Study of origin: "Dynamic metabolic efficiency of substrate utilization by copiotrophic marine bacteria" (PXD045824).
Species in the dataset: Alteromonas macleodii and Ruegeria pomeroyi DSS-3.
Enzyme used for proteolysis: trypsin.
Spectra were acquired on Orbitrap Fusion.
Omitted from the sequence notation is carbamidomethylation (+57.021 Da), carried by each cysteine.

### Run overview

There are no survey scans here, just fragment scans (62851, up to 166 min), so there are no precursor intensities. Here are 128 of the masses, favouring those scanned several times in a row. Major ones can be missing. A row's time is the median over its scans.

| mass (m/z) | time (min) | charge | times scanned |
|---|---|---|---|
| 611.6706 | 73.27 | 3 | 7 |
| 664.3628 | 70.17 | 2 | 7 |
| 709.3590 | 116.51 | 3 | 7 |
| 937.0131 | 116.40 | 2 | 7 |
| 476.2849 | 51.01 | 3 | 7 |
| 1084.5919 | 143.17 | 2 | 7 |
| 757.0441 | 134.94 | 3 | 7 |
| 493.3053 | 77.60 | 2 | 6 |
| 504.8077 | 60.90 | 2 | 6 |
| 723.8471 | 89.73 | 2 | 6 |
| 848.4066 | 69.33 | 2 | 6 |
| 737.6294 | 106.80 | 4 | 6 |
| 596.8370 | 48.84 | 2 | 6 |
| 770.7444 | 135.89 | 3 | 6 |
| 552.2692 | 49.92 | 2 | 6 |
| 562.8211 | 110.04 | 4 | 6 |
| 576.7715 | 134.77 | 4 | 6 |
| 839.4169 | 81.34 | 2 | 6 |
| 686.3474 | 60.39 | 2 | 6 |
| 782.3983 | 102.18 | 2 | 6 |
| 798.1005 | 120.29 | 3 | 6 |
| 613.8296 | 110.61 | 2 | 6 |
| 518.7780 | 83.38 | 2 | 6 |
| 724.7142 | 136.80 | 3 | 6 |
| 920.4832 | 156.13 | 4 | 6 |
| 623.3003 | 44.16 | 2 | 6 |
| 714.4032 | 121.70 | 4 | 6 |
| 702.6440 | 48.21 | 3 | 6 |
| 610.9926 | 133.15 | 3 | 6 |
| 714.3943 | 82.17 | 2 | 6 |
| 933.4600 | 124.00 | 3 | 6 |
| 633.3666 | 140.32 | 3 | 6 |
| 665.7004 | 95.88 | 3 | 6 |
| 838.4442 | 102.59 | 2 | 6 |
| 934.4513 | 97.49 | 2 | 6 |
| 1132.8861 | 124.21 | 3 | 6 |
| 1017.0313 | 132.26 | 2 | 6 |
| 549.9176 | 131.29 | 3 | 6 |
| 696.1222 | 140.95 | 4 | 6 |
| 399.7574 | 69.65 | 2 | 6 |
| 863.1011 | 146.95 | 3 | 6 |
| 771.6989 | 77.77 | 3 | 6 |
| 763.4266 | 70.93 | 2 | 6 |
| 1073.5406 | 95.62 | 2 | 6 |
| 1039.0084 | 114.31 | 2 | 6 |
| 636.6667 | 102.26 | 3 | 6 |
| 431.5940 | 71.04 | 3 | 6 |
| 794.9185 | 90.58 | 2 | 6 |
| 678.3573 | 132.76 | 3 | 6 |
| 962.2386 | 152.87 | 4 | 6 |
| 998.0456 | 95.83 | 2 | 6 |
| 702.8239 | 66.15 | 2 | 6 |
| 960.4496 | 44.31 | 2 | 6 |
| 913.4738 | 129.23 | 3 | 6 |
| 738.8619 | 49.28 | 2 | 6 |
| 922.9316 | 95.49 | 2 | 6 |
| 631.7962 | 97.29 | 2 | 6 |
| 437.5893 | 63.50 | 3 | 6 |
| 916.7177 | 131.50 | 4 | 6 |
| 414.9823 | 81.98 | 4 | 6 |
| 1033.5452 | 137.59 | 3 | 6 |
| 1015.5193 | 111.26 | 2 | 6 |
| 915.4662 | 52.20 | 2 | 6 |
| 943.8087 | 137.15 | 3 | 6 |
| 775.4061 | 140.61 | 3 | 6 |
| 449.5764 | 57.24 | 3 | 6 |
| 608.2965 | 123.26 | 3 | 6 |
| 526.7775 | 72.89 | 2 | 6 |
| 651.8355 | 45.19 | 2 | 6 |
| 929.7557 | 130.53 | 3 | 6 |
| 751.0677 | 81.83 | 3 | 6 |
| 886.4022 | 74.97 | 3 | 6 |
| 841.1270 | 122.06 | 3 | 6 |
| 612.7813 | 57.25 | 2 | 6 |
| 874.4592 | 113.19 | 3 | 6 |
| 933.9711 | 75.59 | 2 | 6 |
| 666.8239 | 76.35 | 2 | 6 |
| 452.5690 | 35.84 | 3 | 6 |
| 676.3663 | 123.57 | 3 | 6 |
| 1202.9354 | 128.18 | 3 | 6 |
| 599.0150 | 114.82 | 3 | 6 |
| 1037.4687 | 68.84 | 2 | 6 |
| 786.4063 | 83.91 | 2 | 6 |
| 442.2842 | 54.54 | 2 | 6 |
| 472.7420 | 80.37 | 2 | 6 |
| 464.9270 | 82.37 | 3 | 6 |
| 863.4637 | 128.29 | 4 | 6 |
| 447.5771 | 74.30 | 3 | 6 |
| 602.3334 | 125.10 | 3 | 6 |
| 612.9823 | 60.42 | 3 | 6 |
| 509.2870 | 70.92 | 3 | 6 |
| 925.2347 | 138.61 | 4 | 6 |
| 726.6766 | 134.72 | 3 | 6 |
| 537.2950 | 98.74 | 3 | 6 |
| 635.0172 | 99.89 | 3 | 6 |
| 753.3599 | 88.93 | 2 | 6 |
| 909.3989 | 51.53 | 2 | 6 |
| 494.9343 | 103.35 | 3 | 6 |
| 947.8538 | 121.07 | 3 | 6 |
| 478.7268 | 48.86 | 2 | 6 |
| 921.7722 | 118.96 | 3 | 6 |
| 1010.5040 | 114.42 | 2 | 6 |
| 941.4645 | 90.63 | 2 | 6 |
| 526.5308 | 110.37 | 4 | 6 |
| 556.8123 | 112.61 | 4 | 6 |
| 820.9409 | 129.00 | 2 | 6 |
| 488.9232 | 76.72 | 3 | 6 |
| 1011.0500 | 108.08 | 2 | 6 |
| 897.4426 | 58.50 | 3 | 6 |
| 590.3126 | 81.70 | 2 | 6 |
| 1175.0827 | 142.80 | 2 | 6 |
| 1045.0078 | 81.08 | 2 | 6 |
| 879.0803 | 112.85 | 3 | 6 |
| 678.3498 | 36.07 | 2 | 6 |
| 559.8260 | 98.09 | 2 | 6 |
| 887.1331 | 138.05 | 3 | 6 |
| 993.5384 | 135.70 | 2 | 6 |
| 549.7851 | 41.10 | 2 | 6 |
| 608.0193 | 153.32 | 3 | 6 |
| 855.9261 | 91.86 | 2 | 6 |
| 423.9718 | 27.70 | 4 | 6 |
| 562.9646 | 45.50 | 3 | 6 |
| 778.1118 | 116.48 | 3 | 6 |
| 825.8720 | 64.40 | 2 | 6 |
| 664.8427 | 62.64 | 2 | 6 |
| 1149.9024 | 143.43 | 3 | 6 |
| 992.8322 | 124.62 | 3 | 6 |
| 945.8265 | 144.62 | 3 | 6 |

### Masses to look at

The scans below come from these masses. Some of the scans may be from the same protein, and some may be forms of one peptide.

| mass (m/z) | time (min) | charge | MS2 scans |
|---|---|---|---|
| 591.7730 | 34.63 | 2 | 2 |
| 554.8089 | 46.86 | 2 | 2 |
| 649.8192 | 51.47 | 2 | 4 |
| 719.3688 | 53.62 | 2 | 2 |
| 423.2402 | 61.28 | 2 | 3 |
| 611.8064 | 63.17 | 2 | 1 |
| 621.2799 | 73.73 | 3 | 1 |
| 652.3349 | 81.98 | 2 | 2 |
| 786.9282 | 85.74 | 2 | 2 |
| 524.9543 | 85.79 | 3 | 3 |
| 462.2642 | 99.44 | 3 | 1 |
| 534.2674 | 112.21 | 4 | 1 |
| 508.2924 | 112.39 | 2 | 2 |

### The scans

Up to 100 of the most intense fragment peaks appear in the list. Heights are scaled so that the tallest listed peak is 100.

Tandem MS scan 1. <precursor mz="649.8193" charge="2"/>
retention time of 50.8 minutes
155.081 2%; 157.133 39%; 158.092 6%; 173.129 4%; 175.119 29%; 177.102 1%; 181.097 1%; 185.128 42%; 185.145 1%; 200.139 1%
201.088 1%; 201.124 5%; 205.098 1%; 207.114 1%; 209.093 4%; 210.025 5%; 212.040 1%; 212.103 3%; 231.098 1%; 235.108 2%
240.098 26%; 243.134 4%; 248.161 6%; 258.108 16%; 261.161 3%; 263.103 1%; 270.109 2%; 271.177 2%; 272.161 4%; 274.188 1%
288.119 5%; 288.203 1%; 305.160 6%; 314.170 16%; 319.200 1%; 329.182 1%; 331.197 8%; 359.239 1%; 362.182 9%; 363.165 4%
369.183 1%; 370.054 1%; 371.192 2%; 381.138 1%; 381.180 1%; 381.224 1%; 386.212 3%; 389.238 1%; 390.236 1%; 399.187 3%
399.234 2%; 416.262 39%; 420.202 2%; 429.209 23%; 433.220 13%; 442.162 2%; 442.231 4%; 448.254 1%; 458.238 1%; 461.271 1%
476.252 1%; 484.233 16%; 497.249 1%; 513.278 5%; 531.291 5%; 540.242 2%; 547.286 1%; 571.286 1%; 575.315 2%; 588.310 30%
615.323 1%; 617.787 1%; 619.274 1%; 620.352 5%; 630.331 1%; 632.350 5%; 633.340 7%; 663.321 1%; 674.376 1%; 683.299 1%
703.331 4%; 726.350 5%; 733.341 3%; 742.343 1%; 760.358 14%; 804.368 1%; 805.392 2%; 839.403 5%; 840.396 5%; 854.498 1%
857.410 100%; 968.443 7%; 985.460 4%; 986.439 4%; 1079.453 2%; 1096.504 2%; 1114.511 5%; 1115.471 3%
Likeliest peptide: ALEQPGDGDGAIR
Probability correct: 99%
Source protein: Cytochrome c domain-containing protein (SPOA0039, Q5LLJ8)
Peak identities: 175.119: y1 | 288.203: y2 | 359.239: y3 | 416.262: y4 | 531.291: y5 | 588.310: y6 | 703.331: y7 | 760.358: y8 | 857.410: y9 | 429.209: y9^2+ | 985.460: y10 | 1114.511: y11 | 185.128: b2 | 314.170: b3 | 442.231: b4 | 158.092: y1-NH3 | 271.177: y2-NH3 | 399.234: y4-NH3 | 513.278: y5-H2O | 571.286: y6-NH3 | 742.343: y8-H2O | 839.403: y9-H2O | 420.202: y9-H2O^2+ | 968.443: y10-NH3 | 484.233: y10-H2O^2+ | 1096.504: y11-H2O | 157.133: a2 | 155.081: int. PG | 240.098: int. EQ-H2O | 243.134: int. LE | 258.108: int. EQ | 270.109: int. PGD | 371.192: int. LEQ

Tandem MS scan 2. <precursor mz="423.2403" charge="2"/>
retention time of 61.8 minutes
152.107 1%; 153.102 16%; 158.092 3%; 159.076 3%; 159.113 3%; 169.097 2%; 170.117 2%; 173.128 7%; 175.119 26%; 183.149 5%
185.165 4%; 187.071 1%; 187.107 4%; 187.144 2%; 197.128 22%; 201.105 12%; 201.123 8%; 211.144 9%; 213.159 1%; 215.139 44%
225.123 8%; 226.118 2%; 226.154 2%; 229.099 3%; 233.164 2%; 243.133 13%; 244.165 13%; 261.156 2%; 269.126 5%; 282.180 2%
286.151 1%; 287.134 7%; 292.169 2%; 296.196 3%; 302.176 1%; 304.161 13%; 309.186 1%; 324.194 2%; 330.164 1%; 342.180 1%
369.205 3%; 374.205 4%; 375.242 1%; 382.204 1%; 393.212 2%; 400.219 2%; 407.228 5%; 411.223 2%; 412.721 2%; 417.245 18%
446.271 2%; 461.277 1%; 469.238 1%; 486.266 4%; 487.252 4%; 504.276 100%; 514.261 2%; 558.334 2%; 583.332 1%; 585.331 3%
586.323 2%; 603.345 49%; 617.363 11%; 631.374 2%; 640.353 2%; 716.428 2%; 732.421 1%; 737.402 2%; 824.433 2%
Likeliest peptide: ELVSLER
Probability correct: 99%
Source protein: Cytochrome c domain-containing protein (SPOA0039, Q5LLJ8)
Peak identities: 175.119: y1 | 304.161: y2 | 417.245: y3 | 504.276: y4 | 603.345: y5 | 302.176: y5^2+ | 716.428: y6 | 243.133: b2 | 158.092: y1-NH3 | 286.151: y2-H2O | 287.134: y2-NH3 | 400.219: y3-NH3 | 486.266: y4-H2O | 487.252: y4-NH3 | 585.331: y5-H2O | 586.323: y5-NH3 | 225.123: b2-H2O | 324.194: b3-H2O | 411.223: b4-H2O | 215.139: a2 | 159.113: int. VS-CO | 169.097: int. VS-H2O | 173.128: int. SL-CO | 185.165: int. LV-CO | 187.107: int. VS | 201.123: int. SL | 213.159: int. LV | 330.164: int. SLE

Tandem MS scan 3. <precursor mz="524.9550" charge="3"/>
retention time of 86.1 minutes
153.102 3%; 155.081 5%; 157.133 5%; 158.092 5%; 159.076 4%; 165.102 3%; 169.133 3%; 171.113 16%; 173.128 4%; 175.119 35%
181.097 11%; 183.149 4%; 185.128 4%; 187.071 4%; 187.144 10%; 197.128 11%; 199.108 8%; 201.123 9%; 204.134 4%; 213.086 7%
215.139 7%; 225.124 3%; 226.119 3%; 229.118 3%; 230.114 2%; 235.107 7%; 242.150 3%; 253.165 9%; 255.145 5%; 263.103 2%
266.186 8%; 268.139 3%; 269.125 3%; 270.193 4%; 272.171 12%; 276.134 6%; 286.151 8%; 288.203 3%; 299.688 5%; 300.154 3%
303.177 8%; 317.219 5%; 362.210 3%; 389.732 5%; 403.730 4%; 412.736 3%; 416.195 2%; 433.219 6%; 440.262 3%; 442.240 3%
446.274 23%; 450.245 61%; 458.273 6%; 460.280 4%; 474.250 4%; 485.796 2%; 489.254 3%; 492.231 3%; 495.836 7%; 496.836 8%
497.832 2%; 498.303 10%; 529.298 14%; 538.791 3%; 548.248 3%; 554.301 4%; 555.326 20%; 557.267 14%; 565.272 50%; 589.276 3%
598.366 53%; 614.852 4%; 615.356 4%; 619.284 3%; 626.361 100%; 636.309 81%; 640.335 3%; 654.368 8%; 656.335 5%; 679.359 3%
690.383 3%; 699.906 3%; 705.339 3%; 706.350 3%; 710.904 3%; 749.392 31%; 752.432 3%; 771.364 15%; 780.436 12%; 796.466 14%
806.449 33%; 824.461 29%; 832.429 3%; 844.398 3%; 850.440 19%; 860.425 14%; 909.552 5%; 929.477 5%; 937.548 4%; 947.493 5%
Likeliest peptide: LRVEGAPTLADFQR
Probability correct: 99%
Source protein: Cytochrome c domain-containing protein (SPOA0039, Q5LLJ8)
Peak identities: 175.119: y1 | 303.177: y2 | 450.245: y3 | 565.272: y4 | 636.309: y5 | 749.392: y6 | 850.440: y7 | 947.493: y8 | 474.250: y8^2+ | 270.193: b2 | 498.303: b4 | 555.326: b5 | 626.361: b6 | 362.210: b7^2+ | 824.461: b8 | 412.736: b8^2+ | 937.548: b9 | 158.092: y1-NH3 | 286.151: y2-NH3 | 433.219: y3-NH3 | 548.248: y4-NH3 | 619.284: y5-NH3 | 832.429: y7-H2O | 929.477: y8-H2O | 253.165: b2-NH3 | 806.449: b8-H2O | 403.730: b8-H2O^2+ | 598.366: a6 | 796.466: a8 | 909.552: a9 | 157.133: int. LA-CO | 159.076: int. EG-CO | 171.113: int. PT-CO | 181.097: int. PT-H2O | 185.128: int. LA | 187.071: int. EG | 187.144: int. TL-CO | 197.128: int. TL-H2O | 199.108: int. PT | 201.123: int. VE-CO | 215.139: int. TL | 226.119: int. GAP | 229.118: int. VE | 235.107: int. DF-CO | 263.103: int. DF | 276.134: int. FQ | 300.154: int. LAD | 442.240: int. RVEG

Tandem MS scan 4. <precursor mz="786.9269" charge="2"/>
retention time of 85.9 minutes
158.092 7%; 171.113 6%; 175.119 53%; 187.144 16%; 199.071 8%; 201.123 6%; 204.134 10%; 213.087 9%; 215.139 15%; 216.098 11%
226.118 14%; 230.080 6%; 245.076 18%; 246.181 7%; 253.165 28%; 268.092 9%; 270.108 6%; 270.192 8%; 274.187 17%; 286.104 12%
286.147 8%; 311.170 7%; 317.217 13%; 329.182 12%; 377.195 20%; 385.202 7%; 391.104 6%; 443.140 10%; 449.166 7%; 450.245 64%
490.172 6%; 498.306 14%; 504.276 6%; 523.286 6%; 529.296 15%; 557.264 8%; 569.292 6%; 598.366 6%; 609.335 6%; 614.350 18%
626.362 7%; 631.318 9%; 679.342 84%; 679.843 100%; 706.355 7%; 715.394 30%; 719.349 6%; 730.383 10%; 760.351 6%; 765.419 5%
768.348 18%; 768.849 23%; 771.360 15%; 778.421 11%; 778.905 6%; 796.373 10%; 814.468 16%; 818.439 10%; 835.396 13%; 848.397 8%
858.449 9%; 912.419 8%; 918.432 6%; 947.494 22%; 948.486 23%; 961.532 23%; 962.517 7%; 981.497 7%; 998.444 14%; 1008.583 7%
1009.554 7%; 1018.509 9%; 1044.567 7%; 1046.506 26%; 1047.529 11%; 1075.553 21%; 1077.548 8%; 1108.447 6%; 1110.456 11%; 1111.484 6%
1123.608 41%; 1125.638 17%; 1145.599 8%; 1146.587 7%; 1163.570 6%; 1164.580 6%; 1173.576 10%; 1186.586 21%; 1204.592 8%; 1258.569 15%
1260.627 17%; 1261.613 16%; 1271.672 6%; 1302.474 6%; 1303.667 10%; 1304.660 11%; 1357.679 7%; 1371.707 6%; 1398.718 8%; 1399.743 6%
Same neutral mass as scan 3, at another charge and at about the same time. Recurring here: scan 3's b2, b4, b6, y1, y3 and y8.
Likeliest peptide: LRVEGAPTLADFQR
Probability correct: 99%
Source protein: Cytochrome c domain-containing protein (SPOA0039, Q5LLJ8)
Peak identities: 175.119: y1 | 450.245: y3 | 947.494: y8 | 1075.553: y10 | 1204.592: y11 | 1303.667: y12 | 730.383: y13^2+ | 270.192: b2 | 498.306: b4 | 626.362: b6 | 1008.583: b10 | 1123.608: b11 | 158.092: y1-NH3 | 286.147: y2-NH3 | 1186.586: y11-H2O | 253.165: b2-NH3 | 609.335: b6-NH3 | 598.366: a6 | 778.421: precursor-NH3^2+ | 226.118: int. GAP | 1304.660: y12 isotope

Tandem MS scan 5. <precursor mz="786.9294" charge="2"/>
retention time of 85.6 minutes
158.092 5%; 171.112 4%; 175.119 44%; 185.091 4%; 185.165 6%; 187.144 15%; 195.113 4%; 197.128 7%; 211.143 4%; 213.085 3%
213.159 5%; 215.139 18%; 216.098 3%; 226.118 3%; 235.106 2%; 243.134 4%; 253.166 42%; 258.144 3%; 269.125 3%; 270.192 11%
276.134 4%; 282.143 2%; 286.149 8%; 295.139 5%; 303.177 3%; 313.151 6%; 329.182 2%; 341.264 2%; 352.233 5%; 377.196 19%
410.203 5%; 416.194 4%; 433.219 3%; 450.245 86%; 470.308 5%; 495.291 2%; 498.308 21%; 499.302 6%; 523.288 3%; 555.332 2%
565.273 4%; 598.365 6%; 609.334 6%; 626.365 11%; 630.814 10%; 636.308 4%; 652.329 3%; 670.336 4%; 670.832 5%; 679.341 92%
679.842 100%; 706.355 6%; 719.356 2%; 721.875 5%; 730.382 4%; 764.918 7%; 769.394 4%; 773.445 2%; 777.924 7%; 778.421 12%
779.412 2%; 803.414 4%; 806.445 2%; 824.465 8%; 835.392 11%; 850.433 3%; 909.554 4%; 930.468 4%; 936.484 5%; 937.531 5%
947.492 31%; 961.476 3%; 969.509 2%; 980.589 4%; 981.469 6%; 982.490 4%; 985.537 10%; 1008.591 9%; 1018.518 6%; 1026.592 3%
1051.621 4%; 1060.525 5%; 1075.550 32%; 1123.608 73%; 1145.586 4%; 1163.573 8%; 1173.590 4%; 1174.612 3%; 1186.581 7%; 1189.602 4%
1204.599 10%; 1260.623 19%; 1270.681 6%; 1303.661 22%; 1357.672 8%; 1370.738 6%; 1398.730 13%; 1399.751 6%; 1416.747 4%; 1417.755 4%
Same neutral mass as scan 3, in a different charge state and at about the same time. Recurring here: that scan's b9, y1, y2, y3, y4, y5, y7 and y8.
Likeliest peptide: LRVEGAPTLADFQR
Probability correct: 99%
Source protein: Cytochrome c domain-containing protein (SPOA0039, Q5LLJ8)
Peak identities: 175.119: y1 | 303.177: y2 | 450.245: y3 | 565.273: y4 | 636.308: y5 | 850.433: y7 | 947.492: y8 | 1018.518: y9 | 1075.550: y10 | 1204.599: y11 | 1303.661: y12 | 652.329: y12^2+ | 730.382: y13^2+ | 270.192: b2 | 498.308: b4 | 555.332: b5 | 626.365: b6 | 824.465: b8 | 937.531: b9 | 1008.591: b10 | 1123.608: b11 | 1270.681: b12 | 1398.730: b13 | 158.092: y1-NH3 | 286.149: y2-NH3 | 433.219: y3-NH3 | 930.468: y8-NH3 | 1186.581: y11-H2O | 721.875: y13-NH3^2+ | 253.166: b2-NH3 | 352.233: b3-NH3 | 609.334: b6-NH3 | 806.445: b8-H2O | 341.264: a3 | 470.308: a4 | 598.365: a6 | 909.554: a9 | 980.589: a10 | 1370.738: a13 | 777.924: precursor-H2O^2+ | 778.421: precursor-NH3^2+ | 226.118: int. GAP | 276.134: int. FQ
Another precursor seems to contribute: TLPPSQIETIDMAR/2 at m/z 786.40, with 215.139: b2 | 377.196: y3 | 706.355: y6 | 835.392: y7 | 1163.573: y10 | 1260.623: y11 | 1357.672: y12

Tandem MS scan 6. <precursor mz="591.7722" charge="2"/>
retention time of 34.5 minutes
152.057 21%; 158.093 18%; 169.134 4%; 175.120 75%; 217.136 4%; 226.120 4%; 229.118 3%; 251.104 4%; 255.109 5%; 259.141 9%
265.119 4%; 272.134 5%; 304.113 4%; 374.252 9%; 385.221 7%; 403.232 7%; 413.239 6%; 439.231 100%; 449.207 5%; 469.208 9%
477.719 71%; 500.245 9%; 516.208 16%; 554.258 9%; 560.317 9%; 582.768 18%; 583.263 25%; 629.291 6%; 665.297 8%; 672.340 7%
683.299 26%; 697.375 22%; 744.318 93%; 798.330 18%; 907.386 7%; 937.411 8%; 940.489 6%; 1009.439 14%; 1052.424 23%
Likeliest peptide: IDRDEDYTR
Probability correct: 99%
Source protein: Cytochrome c domain-containing protein (SPOA0039, Q5LLJ8)
Peak identities: 175.120: y1 | 439.231: y3 | 554.258: y4 | 683.299: y5 | 798.330: y6 | 477.719: y7^2+ | 229.118: b2 | 385.221: b3 | 500.245: b4 | 629.291: b5 | 744.318: b6 | 907.386: b7 | 158.093: y1-NH3 | 259.141: y2-NH3 | 665.297: y5-H2O | 937.411: y7-NH3 | 469.208: y7-NH3^2+ | 1052.424: y8-NH3 | 582.768: precursor-H2O^2+ | 583.263: precursor-NH3^2+ | 265.119: int. YT | 516.208: int. DRDE

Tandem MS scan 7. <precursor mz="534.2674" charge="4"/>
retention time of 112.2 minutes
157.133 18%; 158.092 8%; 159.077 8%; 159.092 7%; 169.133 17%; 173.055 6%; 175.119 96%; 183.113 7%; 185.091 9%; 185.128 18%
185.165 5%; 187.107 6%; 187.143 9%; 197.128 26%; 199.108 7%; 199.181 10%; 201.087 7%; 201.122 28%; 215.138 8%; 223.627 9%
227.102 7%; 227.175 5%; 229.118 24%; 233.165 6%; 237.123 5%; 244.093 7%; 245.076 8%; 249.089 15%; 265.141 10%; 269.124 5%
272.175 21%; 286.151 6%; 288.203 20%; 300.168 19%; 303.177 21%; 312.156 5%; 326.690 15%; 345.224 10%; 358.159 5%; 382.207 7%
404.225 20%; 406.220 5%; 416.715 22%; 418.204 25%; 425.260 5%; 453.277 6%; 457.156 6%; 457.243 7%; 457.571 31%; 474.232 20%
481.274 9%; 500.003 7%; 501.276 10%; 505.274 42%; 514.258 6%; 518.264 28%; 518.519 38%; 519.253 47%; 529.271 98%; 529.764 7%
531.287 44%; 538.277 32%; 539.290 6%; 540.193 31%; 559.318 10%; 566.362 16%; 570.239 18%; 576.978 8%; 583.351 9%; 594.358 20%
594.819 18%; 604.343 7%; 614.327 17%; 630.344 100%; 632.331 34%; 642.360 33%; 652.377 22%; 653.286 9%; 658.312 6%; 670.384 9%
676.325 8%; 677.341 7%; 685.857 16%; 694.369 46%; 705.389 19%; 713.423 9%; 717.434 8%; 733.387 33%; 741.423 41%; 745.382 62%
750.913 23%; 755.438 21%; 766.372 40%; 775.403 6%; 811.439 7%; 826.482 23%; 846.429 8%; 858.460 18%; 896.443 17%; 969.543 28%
Likeliest peptide: M[Oxidation]EEDLLQALKDTVADRDR
Probability correct: 99%
Source protein: Cytochrome c domain-containing protein (SPOA0039, Q5LLJ8)
Peak identities: 175.119: y1 | 223.627: y3^2+ | 416.715: y7^2+ | 474.232: y8^2+ | 538.277: y9^2+ | 594.819: y10^2+ | 630.344: y11^2+ | 694.369: y12^2+ | 750.913: y13^2+ | 576.978: y15^3+ | 158.092: y1-NH3 | 529.271: y9-H2O^2+ | 685.857: y12-NH3^2+ | 457.156: b4-CH4SO | 570.239: b5-CH4SO | 249.089: a2 | 518.264: precursor-CH4SO^4+ | 529.764: precursor-H2O^4+ | 358.159: int. EDL | 518.519: precursor-CH4SO^4+ isotope

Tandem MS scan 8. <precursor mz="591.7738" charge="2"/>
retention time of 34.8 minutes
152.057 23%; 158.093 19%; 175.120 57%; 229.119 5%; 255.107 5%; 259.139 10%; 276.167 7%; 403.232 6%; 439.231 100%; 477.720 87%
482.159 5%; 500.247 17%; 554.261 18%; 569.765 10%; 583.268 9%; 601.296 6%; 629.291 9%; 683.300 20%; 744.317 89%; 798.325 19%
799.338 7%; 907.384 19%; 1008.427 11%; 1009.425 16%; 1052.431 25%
The same precursor as scan 6 and at about the same time. Recurring here: scan 6's b6, b7, y1, y3, y4, y5, y6 and y7^2+.
Likeliest peptide: IDRDEDYTR
Probability correct: 99%
Source protein: Cytochrome c domain-containing protein (SPOA0039, Q5LLJ8)
Peak identities: 175.120: y1 | 276.167: y2 | 439.231: y3 | 554.261: y4 | 683.300: y5 | 798.325: y6 | 477.720: y7^2+ | 229.119: b2 | 500.247: b4 | 629.291: b5 | 744.317: b6 | 907.384: b7 | 1008.427: b8 | 158.093: y1-NH3 | 259.139: y2-NH3 | 1052.431: y8-NH3 | 601.296: a5 | 583.268: precursor-NH3^2+

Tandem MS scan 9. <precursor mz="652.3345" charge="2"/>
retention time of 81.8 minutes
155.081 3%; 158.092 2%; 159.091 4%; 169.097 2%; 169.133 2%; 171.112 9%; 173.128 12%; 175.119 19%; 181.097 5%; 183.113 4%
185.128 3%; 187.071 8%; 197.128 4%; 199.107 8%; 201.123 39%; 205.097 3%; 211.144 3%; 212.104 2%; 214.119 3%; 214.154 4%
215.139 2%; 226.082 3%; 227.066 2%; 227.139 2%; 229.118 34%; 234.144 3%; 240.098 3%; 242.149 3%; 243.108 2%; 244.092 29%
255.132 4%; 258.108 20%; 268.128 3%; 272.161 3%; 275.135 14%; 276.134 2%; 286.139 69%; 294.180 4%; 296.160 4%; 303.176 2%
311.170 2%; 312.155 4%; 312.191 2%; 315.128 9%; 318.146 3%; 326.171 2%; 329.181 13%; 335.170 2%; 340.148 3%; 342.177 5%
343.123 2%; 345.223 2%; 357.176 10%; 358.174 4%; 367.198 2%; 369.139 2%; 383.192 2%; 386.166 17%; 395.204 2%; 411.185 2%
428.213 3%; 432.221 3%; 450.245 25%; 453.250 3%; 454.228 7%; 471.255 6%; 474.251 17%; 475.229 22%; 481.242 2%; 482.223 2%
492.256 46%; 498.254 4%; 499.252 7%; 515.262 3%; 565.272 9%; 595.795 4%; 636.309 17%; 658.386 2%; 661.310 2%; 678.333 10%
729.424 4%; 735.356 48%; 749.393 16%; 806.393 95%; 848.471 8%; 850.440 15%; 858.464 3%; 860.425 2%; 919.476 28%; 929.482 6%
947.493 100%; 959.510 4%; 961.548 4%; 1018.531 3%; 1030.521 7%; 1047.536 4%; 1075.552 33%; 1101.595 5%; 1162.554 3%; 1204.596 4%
Against scan 4, this peptide measures about 269.18 Da lighter. Recurring here: that scan's y1, y3, y8, y10 and y11. Shifted by that mass: that scan's b4 to 229.118 (b2 here), b6 to 357.176 (b4 here).
Likeliest peptide: VEGAPTLADFQR
Probability correct: 99%
Source protein: Cytochrome c domain-containing protein (SPOA0039, Q5LLJ8)
Peak identities: 175.119: y1 | 303.176: y2 | 450.245: y3 | 565.272: y4 | 636.309: y5 | 749.393: y6 | 850.440: y7 | 947.493: y8 | 474.251: y8^2+ | 1018.531: y9 | 1075.552: y10 | 1204.596: y11 | 229.118: b2 | 286.139: b3 | 357.176: b4 | 454.228: b5 | 158.092: y1-NH3 | 929.482: y8-H2O | 268.128: b3-H2O | 201.123: a2 | 329.181: a4 | 169.097: int. AP | 171.112: int. PT-CO | 181.097: int. PT-H2O | 185.128: int. LA | 187.071: int. EG | 197.128: int. TL-H2O | 199.107: int. PT | 215.139: int. TL | 276.134: int. FQ | 294.180: int. PTL-H2O | 312.191: int. PTL | 498.254: int. PTLAD
Another precursor seems to contribute: AADQIAGWPGYR/2 at m/z 652.82, with 258.108: b3 | 386.166: b4 | 395.204: y3 | 492.256: y4 | 499.252: b5 | 678.333: y5 | 735.356: y6 | 806.393: y7 | 919.476: y8 | 1047.536: y9

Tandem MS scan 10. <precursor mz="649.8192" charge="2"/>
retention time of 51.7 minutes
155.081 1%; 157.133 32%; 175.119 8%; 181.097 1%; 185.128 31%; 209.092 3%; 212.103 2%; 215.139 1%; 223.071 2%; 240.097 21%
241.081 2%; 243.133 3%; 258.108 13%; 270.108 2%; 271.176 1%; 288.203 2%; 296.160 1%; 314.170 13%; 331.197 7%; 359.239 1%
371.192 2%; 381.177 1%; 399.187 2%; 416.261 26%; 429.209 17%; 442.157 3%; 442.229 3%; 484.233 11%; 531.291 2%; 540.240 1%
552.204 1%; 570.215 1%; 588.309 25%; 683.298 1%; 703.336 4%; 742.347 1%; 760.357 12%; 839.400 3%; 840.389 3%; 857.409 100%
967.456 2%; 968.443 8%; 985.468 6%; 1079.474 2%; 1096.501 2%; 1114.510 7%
The same precursor as scan 1. The peaks in common include scan 1's y5, y6, y7, y8, y9, y9^2+, y10 and y11.
Likeliest peptide: ALEQPGDGDGAIR
Probability correct: 99%
Source protein: Cytochrome c domain-containing protein (SPOA0039, Q5LLJ8)
Peak identities: 175.119: y1 | 288.203: y2 | 359.239: y3 | 416.261: y4 | 531.291: y5 | 588.309: y6 | 703.336: y7 | 760.357: y8 | 857.409: y9 | 429.209: y9^2+ | 985.468: y10 | 1114.510: y11 | 185.128: b2 | 314.170: b3 | 442.229: b4 | 271.176: y2-NH3 | 742.347: y8-H2O | 839.400: y9-H2O | 840.389: y9-NH3 | 967.456: y10-H2O | 968.443: y10-NH3 | 484.233: y10-H2O^2+ | 1096.501: y11-H2O | 296.160: b3-H2O | 157.133: a2 | 155.081: int. PG | 215.139: int. LE-CO | 240.097: int. EQ-H2O | 243.133: int. LE | 258.108: int. EQ | 270.108: int. PGD | 371.192: int. LEQ | 442.157: int. PGDGD

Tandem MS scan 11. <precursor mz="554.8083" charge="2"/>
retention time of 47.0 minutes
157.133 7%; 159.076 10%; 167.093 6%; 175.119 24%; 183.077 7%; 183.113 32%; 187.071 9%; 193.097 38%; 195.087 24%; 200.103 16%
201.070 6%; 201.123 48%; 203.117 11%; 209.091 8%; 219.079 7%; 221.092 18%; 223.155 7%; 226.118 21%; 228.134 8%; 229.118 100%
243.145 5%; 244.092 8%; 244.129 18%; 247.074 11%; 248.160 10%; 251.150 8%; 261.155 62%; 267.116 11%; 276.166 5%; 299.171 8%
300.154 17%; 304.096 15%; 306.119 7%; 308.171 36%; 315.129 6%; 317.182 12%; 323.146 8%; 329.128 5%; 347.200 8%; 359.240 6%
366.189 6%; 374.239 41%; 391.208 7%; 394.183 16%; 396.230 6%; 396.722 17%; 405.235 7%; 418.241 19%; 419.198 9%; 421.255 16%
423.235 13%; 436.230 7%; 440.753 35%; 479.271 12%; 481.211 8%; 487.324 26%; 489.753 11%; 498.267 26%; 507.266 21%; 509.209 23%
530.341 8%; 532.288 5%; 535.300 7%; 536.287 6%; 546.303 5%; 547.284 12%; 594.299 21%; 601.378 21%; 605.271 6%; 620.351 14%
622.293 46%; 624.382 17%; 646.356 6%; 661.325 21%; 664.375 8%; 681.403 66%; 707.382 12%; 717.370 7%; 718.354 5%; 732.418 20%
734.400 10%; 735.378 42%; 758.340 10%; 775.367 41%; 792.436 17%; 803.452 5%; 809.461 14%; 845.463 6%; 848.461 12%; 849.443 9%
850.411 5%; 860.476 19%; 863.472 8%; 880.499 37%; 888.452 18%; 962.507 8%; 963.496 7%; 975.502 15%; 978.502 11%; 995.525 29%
Likeliest peptide: LDAQGHILNK
Probability correct: 99%
Source protein: Cytochrome c domain-containing protein (SPOA0039, Q5LLJ8)
Peak identities: 261.155: y2 | 374.239: y3 | 487.324: y4 | 624.382: y5 | 681.403: y6 | 809.461: y7 | 405.235: y7^2+ | 880.499: y8 | 440.753: y8^2+ | 995.525: y9 | 498.267: y9^2+ | 229.118: b2 | 300.154: b3 | 622.293: b6 | 735.378: b7 | 848.461: b8 | 962.507: b9 | 243.145: y2-H2O | 244.129: y2-NH3 | 664.375: y6-NH3 | 792.436: y7-NH3 | 396.722: y7-NH3^2+ | 863.472: y8-NH3 | 978.502: y9-NH3 | 489.753: y9-NH3^2+ | 605.271: b6-NH3 | 717.370: b7-H2O | 718.354: b7-NH3 | 201.123: a2 | 594.299: a6 | 707.382: a7 | 159.076: int. DA-CO | 167.093: int. GH-CO | 187.071: int. DA | 195.087: int. GH | 200.103: int. AQ | 223.155: int. HI-CO | 228.134: int. LN | 251.150: int. HI | 308.171: int. GHI | 315.129: int. DAQ | 323.146: int. QGH | 394.183: int. AQGH | 421.255: int. GHIL | 436.230: int. QGHI

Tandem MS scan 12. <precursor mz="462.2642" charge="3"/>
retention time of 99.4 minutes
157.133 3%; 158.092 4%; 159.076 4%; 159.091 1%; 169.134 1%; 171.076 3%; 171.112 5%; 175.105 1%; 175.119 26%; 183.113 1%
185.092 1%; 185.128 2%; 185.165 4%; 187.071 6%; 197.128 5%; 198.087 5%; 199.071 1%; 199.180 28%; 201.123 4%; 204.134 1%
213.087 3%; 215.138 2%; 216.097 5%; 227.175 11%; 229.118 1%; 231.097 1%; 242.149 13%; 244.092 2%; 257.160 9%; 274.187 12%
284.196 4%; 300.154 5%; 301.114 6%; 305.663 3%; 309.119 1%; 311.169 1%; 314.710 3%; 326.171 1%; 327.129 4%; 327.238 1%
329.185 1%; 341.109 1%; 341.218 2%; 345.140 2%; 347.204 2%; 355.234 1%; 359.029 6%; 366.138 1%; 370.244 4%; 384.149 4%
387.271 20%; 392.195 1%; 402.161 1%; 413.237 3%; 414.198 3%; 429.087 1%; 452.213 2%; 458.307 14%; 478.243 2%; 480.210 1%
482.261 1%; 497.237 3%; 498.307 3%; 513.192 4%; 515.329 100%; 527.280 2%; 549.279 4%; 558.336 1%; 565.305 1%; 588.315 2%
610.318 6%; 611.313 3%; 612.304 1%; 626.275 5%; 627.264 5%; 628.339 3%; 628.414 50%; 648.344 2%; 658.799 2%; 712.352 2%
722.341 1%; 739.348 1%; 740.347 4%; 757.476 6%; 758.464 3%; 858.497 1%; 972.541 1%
Likeliest peptide: LLGENTELGALVR
Probability correct: 99%
Source protein: Cytochrome c domain-containing protein (SPOA0039, Q5LLJ8)
Peak identities: 175.119: y1 | 274.187: y2 | 387.271: y3 | 458.307: y4 | 515.329: y5 | 628.414: y6 | 314.710: y6^2+ | 858.497: y8 | 972.541: y9 | 227.175: b2 | 284.196: b3 | 413.237: b4 | 527.280: b5 | 158.092: y1-NH3 | 257.160: y2-NH3 | 370.244: y3-NH3 | 498.307: y5-NH3 | 610.318: b6-H2O | 740.347: b7-NH3 | 199.180: a2 | 157.133: int. AL-CO | 159.076: int. GE-CO | 171.112: int. LG | 185.128: int. AL | 187.071: int. GE | 198.087: int. NT-H2O | 213.087: int. TE-H2O | 216.097: int. NT | 231.097: int. TE | 242.149: int. LGA | 244.092: int. EN | 300.154: int. LGE | 301.114: int. GEN | 327.129: int. ENT-H2O | 341.218: int. GALV | 345.140: int. ENT | 355.234: int. LGAL | 402.161: int. GENT | 414.198: int. LGEN

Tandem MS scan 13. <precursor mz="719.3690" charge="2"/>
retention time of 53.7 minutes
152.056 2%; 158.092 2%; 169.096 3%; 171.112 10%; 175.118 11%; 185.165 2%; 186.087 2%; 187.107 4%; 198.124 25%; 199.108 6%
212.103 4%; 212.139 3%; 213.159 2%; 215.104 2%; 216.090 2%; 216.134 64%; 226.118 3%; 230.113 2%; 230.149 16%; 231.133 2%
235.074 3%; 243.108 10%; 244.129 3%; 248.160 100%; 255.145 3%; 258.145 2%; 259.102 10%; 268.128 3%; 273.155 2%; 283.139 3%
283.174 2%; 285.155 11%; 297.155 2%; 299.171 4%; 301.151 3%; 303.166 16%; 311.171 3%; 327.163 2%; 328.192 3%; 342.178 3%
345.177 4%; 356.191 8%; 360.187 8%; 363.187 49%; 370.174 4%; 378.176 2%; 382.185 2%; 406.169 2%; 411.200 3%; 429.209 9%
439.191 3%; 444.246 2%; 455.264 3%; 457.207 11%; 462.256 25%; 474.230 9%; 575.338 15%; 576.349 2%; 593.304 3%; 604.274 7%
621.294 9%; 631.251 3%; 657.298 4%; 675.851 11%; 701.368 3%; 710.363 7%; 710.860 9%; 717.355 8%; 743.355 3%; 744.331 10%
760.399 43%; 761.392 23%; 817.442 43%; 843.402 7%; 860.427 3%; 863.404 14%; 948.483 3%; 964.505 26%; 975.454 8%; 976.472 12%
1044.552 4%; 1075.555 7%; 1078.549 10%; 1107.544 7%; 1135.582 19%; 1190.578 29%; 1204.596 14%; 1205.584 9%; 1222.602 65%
Likeliest peptide: SKSGNFGGQLVDTK
Probability correct: 99%
Source protein: Cytochrome c domain-containing protein (SPOA0039, Q5LLJ8)
Peak identities: 248.160: y2 | 363.187: y3 | 462.256: y4 | 575.338: y5 | 817.442: y8 | 964.505: y9 | 1078.549: y10 | 1135.582: y11 | 1222.602: y12 | 675.851: y13^2+ | 216.134: b2 | 303.166: b3 | 360.187: b4 | 474.230: b5 | 621.294: b6 | 863.404: b9 | 976.472: b10 | 1075.555: b11 | 1190.578: b12 | 230.149: y2-H2O | 231.133: y2-NH3 | 345.177: y3-H2O | 444.246: y4-H2O | 1204.596: y12-H2O | 1205.584: y12-NH3 | 198.124: b2-H2O | 199.108: b2-NH3 | 285.155: b3-H2O | 342.178: b4-H2O | 457.207: b5-NH3 | 604.274: b6-NH3 | 593.304: a6 | 948.483: a10 | 710.363: precursor-H2O^2+ | 710.860: precursor-NH3^2+ | 158.092: int. GQ-CO | 185.165: int. LV-CO | 186.087: int. GQ | 187.107: int. VD-CO | 213.159: int. LV | 215.104: int. VD | 243.108: int. GGQ | 255.145: int. KSG-H2O | 259.102: int. SGN | 273.155: int. KSG | 299.171: int. GQL | 356.191: int. GGQL | 406.169: int. SGNF

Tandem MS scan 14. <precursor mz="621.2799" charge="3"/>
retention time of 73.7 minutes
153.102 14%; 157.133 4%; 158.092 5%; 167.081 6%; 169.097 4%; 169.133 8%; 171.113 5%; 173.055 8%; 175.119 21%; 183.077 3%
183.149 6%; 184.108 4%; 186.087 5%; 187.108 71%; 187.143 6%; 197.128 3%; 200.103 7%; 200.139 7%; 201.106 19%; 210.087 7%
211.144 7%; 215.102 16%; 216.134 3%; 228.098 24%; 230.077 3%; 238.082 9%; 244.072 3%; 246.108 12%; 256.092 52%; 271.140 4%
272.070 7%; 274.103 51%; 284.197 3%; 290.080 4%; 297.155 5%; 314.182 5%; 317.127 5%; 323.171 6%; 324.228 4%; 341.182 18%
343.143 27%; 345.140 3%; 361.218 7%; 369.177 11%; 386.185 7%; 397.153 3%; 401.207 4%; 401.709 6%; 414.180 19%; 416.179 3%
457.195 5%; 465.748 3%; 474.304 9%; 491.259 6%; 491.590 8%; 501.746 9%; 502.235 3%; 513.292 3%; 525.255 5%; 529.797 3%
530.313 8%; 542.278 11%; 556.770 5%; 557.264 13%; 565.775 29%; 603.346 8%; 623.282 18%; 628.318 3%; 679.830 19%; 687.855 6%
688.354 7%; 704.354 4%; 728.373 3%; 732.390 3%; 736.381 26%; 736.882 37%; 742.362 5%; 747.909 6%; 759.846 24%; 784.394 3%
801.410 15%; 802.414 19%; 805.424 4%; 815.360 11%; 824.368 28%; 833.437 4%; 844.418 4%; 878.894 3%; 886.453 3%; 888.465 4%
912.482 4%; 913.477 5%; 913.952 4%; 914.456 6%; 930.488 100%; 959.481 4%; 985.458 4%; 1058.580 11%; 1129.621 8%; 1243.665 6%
Likeliest peptide: DVECLDQGWNDAQRR
Probability correct: 99%
Source protein: Cytochrome c domain-containing protein (SPOA0039, Q5LLJ8)
Peak identities: 175.119: y1 | 530.313: y4 | 323.171: y5^2+ | 501.746: y8^2+ | 565.775: y9^2+ | 623.282: y10^2+ | 679.830: y11^2+ | 759.846: y12^2+ | 824.368: y13^2+ | 215.102: b2 | 158.092: y1-NH3 | 513.292: y4-NH3 | 628.318: y5-NH3 | 742.362: y6-NH3 | 985.458: y8-NH3 | 556.770: y9-H2O^2+ | 557.264: y9-NH3^2+ | 815.360: y13-H2O^2+ | 187.108: a2 | 502.235: int. VECL

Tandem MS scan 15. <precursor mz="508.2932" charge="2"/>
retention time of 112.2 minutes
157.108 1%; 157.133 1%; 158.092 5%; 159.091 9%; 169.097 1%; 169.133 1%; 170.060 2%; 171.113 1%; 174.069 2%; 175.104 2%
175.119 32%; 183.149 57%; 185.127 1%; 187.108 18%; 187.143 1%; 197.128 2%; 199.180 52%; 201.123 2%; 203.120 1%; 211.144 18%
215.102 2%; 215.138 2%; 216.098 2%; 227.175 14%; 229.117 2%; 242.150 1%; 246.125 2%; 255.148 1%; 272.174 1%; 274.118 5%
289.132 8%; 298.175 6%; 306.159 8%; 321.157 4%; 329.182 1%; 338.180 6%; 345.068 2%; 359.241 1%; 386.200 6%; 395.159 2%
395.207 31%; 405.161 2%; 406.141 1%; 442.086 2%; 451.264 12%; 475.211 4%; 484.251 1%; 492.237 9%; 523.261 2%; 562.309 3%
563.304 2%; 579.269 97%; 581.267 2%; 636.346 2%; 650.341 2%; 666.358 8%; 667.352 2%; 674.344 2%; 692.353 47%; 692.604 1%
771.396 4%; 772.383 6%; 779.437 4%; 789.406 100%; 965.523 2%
Likeliest peptide: LLPLSWMR
Probability correct: 99%
Source protein: Cytochrome c domain-containing protein (SPOA0039, Q5LLJ8)
Peak identities: 175.119: y1 | 306.159: y2 | 492.237: y3 | 579.269: y4 | 692.353: y5 | 789.406: y6 | 395.207: y6^2+ | 227.175: b2 | 157.108: y1-H2O | 158.092: y1-NH3 | 289.132: y2-NH3 | 475.211: y3-NH3 | 674.344: y5-H2O | 771.396: y6-H2O | 772.383: y6-NH3 | 386.200: y6-H2O^2+ | 199.180: a2 | 183.149: int. LP-CO | 201.123: int. LS | 211.144: int. LP | 246.125: int. SW-CO | 274.118: int. SW | 298.175: int. PLS | 405.161: int. SWM | 484.251: int. PLSW | 159.091: imm W

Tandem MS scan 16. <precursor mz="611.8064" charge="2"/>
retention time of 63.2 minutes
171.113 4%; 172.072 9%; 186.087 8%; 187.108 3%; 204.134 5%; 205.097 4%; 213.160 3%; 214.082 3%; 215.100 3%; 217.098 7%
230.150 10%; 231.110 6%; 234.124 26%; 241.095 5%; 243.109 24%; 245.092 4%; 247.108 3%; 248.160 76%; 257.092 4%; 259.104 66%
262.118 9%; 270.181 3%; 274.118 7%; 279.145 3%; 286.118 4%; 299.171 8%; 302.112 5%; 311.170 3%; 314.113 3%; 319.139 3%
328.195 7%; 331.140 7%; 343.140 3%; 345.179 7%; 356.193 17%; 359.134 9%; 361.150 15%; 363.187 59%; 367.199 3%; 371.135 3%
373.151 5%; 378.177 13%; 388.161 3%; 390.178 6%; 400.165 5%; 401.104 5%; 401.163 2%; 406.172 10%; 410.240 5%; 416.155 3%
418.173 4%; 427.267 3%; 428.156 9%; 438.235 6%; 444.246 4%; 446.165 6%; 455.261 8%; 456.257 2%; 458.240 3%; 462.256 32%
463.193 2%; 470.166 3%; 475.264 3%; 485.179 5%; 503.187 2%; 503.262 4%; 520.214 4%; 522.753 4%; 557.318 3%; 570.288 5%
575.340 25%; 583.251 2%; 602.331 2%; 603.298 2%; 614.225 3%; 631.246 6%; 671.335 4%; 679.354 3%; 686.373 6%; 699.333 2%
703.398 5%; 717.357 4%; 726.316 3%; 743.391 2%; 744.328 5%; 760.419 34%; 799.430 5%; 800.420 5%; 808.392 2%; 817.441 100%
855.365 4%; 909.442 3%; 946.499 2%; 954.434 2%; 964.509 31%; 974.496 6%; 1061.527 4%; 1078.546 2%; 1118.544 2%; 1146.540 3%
Compared with scan 13, the neutral mass is about 215.13 Da lighter. Recurring here: that scan's y2, y3, y4, y5, y8, y9 and y10. Moved by the same mass: that scan's b5 to 259.104 (b3 here), b6 to 406.172 (b4 here).
Likeliest peptide: SGNFGGQLVDTK
Probability correct: 99%
Source protein: Cytochrome c domain-containing protein (SPOA0039, Q5LLJ8)
Peak identities: 248.160: y2 | 363.187: y3 | 462.256: y4 | 575.340: y5 | 703.398: y6 | 760.419: y7 | 817.441: y8 | 964.509: y9 | 1078.546: y10 | 259.104: b3 | 406.172: b4 | 463.193: b5 | 520.214: b6 | 230.150: y2-H2O | 345.179: y3-H2O | 444.246: y4-H2O | 686.373: y6-NH3 | 743.391: y7-NH3 | 799.430: y8-H2O | 800.420: y8-NH3 | 946.499: y9-H2O | 1061.527: y10-NH3 | 1118.544: y11-NH3 | 241.095: b3-H2O | 388.161: b4-H2O | 446.165: b5-NH3 | 503.187: b6-NH3 | 631.246: b7-NH3 | 744.328: b8-NH3 | 231.110: a3 | 378.177: a4 | 603.298: precursor-NH3^2+ | 172.072: int. GN | 186.087: int. GQ | 205.097: int. FG | 213.160: int. LV | 234.124: int. NF-CO | 243.109: int. GGQ | 262.118: int. NF | 299.171: int. GQL | 319.139: int. GNF | 356.193: int. GGQL | 390.178: int. FGGQ

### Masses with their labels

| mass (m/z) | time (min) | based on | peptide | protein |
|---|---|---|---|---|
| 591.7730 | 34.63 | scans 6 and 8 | IDRDEDYTR | Cytochrome c domain-containing protein (Q5LLJ8) |
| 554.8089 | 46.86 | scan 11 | LDAQGHILNK | Cytochrome c domain-containing protein (Q5LLJ8) |
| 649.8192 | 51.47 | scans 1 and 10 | ALEQPGDGDGAIR | Cytochrome c domain-containing protein (Q5LLJ8) |
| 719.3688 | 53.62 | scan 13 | SKSGNFGGQLVDTK | Cytochrome c domain-containing protein (Q5LLJ8) |
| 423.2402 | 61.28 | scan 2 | ELVSLER | Cytochrome c domain-containing protein (Q5LLJ8) |
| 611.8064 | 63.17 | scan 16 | SGNFGGQLVDTK | Cytochrome c domain-containing protein (Q5LLJ8) |
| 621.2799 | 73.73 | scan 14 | DVECLDQGWNDAQRR | Cytochrome c domain-containing protein (Q5LLJ8) |
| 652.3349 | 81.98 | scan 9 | VEGAPTLADFQR | Cytochrome c domain-containing protein (Q5LLJ8) |
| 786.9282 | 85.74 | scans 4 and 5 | LRVEGAPTLADFQR | Cytochrome c domain-containing protein (Q5LLJ8) |
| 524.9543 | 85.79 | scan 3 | LRVEGAPTLADFQR | Cytochrome c domain-containing protein (Q5LLJ8) |
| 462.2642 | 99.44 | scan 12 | LLGENTELGALVR | Cytochrome c domain-containing protein (Q5LLJ8) |
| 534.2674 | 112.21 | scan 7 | M[Oxidation]EEDLLQALKDTVADRDR | Cytochrome c domain-containing protein (Q5LLJ8) |
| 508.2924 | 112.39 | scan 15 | LLPLSWMR | Cytochrome c domain-containing protein (Q5LLJ8) |

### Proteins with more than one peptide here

- Scans 1, 2, 3, 4, 5, 6, 7, 8, 9, 10, 11, 12, 13, 14, 15 and 16: 12 peptides of Cytochrome c domain-containing protein (SPOA0039, Q5LLJ8). These scans cover residues 34-48, 59-79, 159-190, 241-250, 298-310, 341-347, 427-440 and 444-452 of its 639 residues.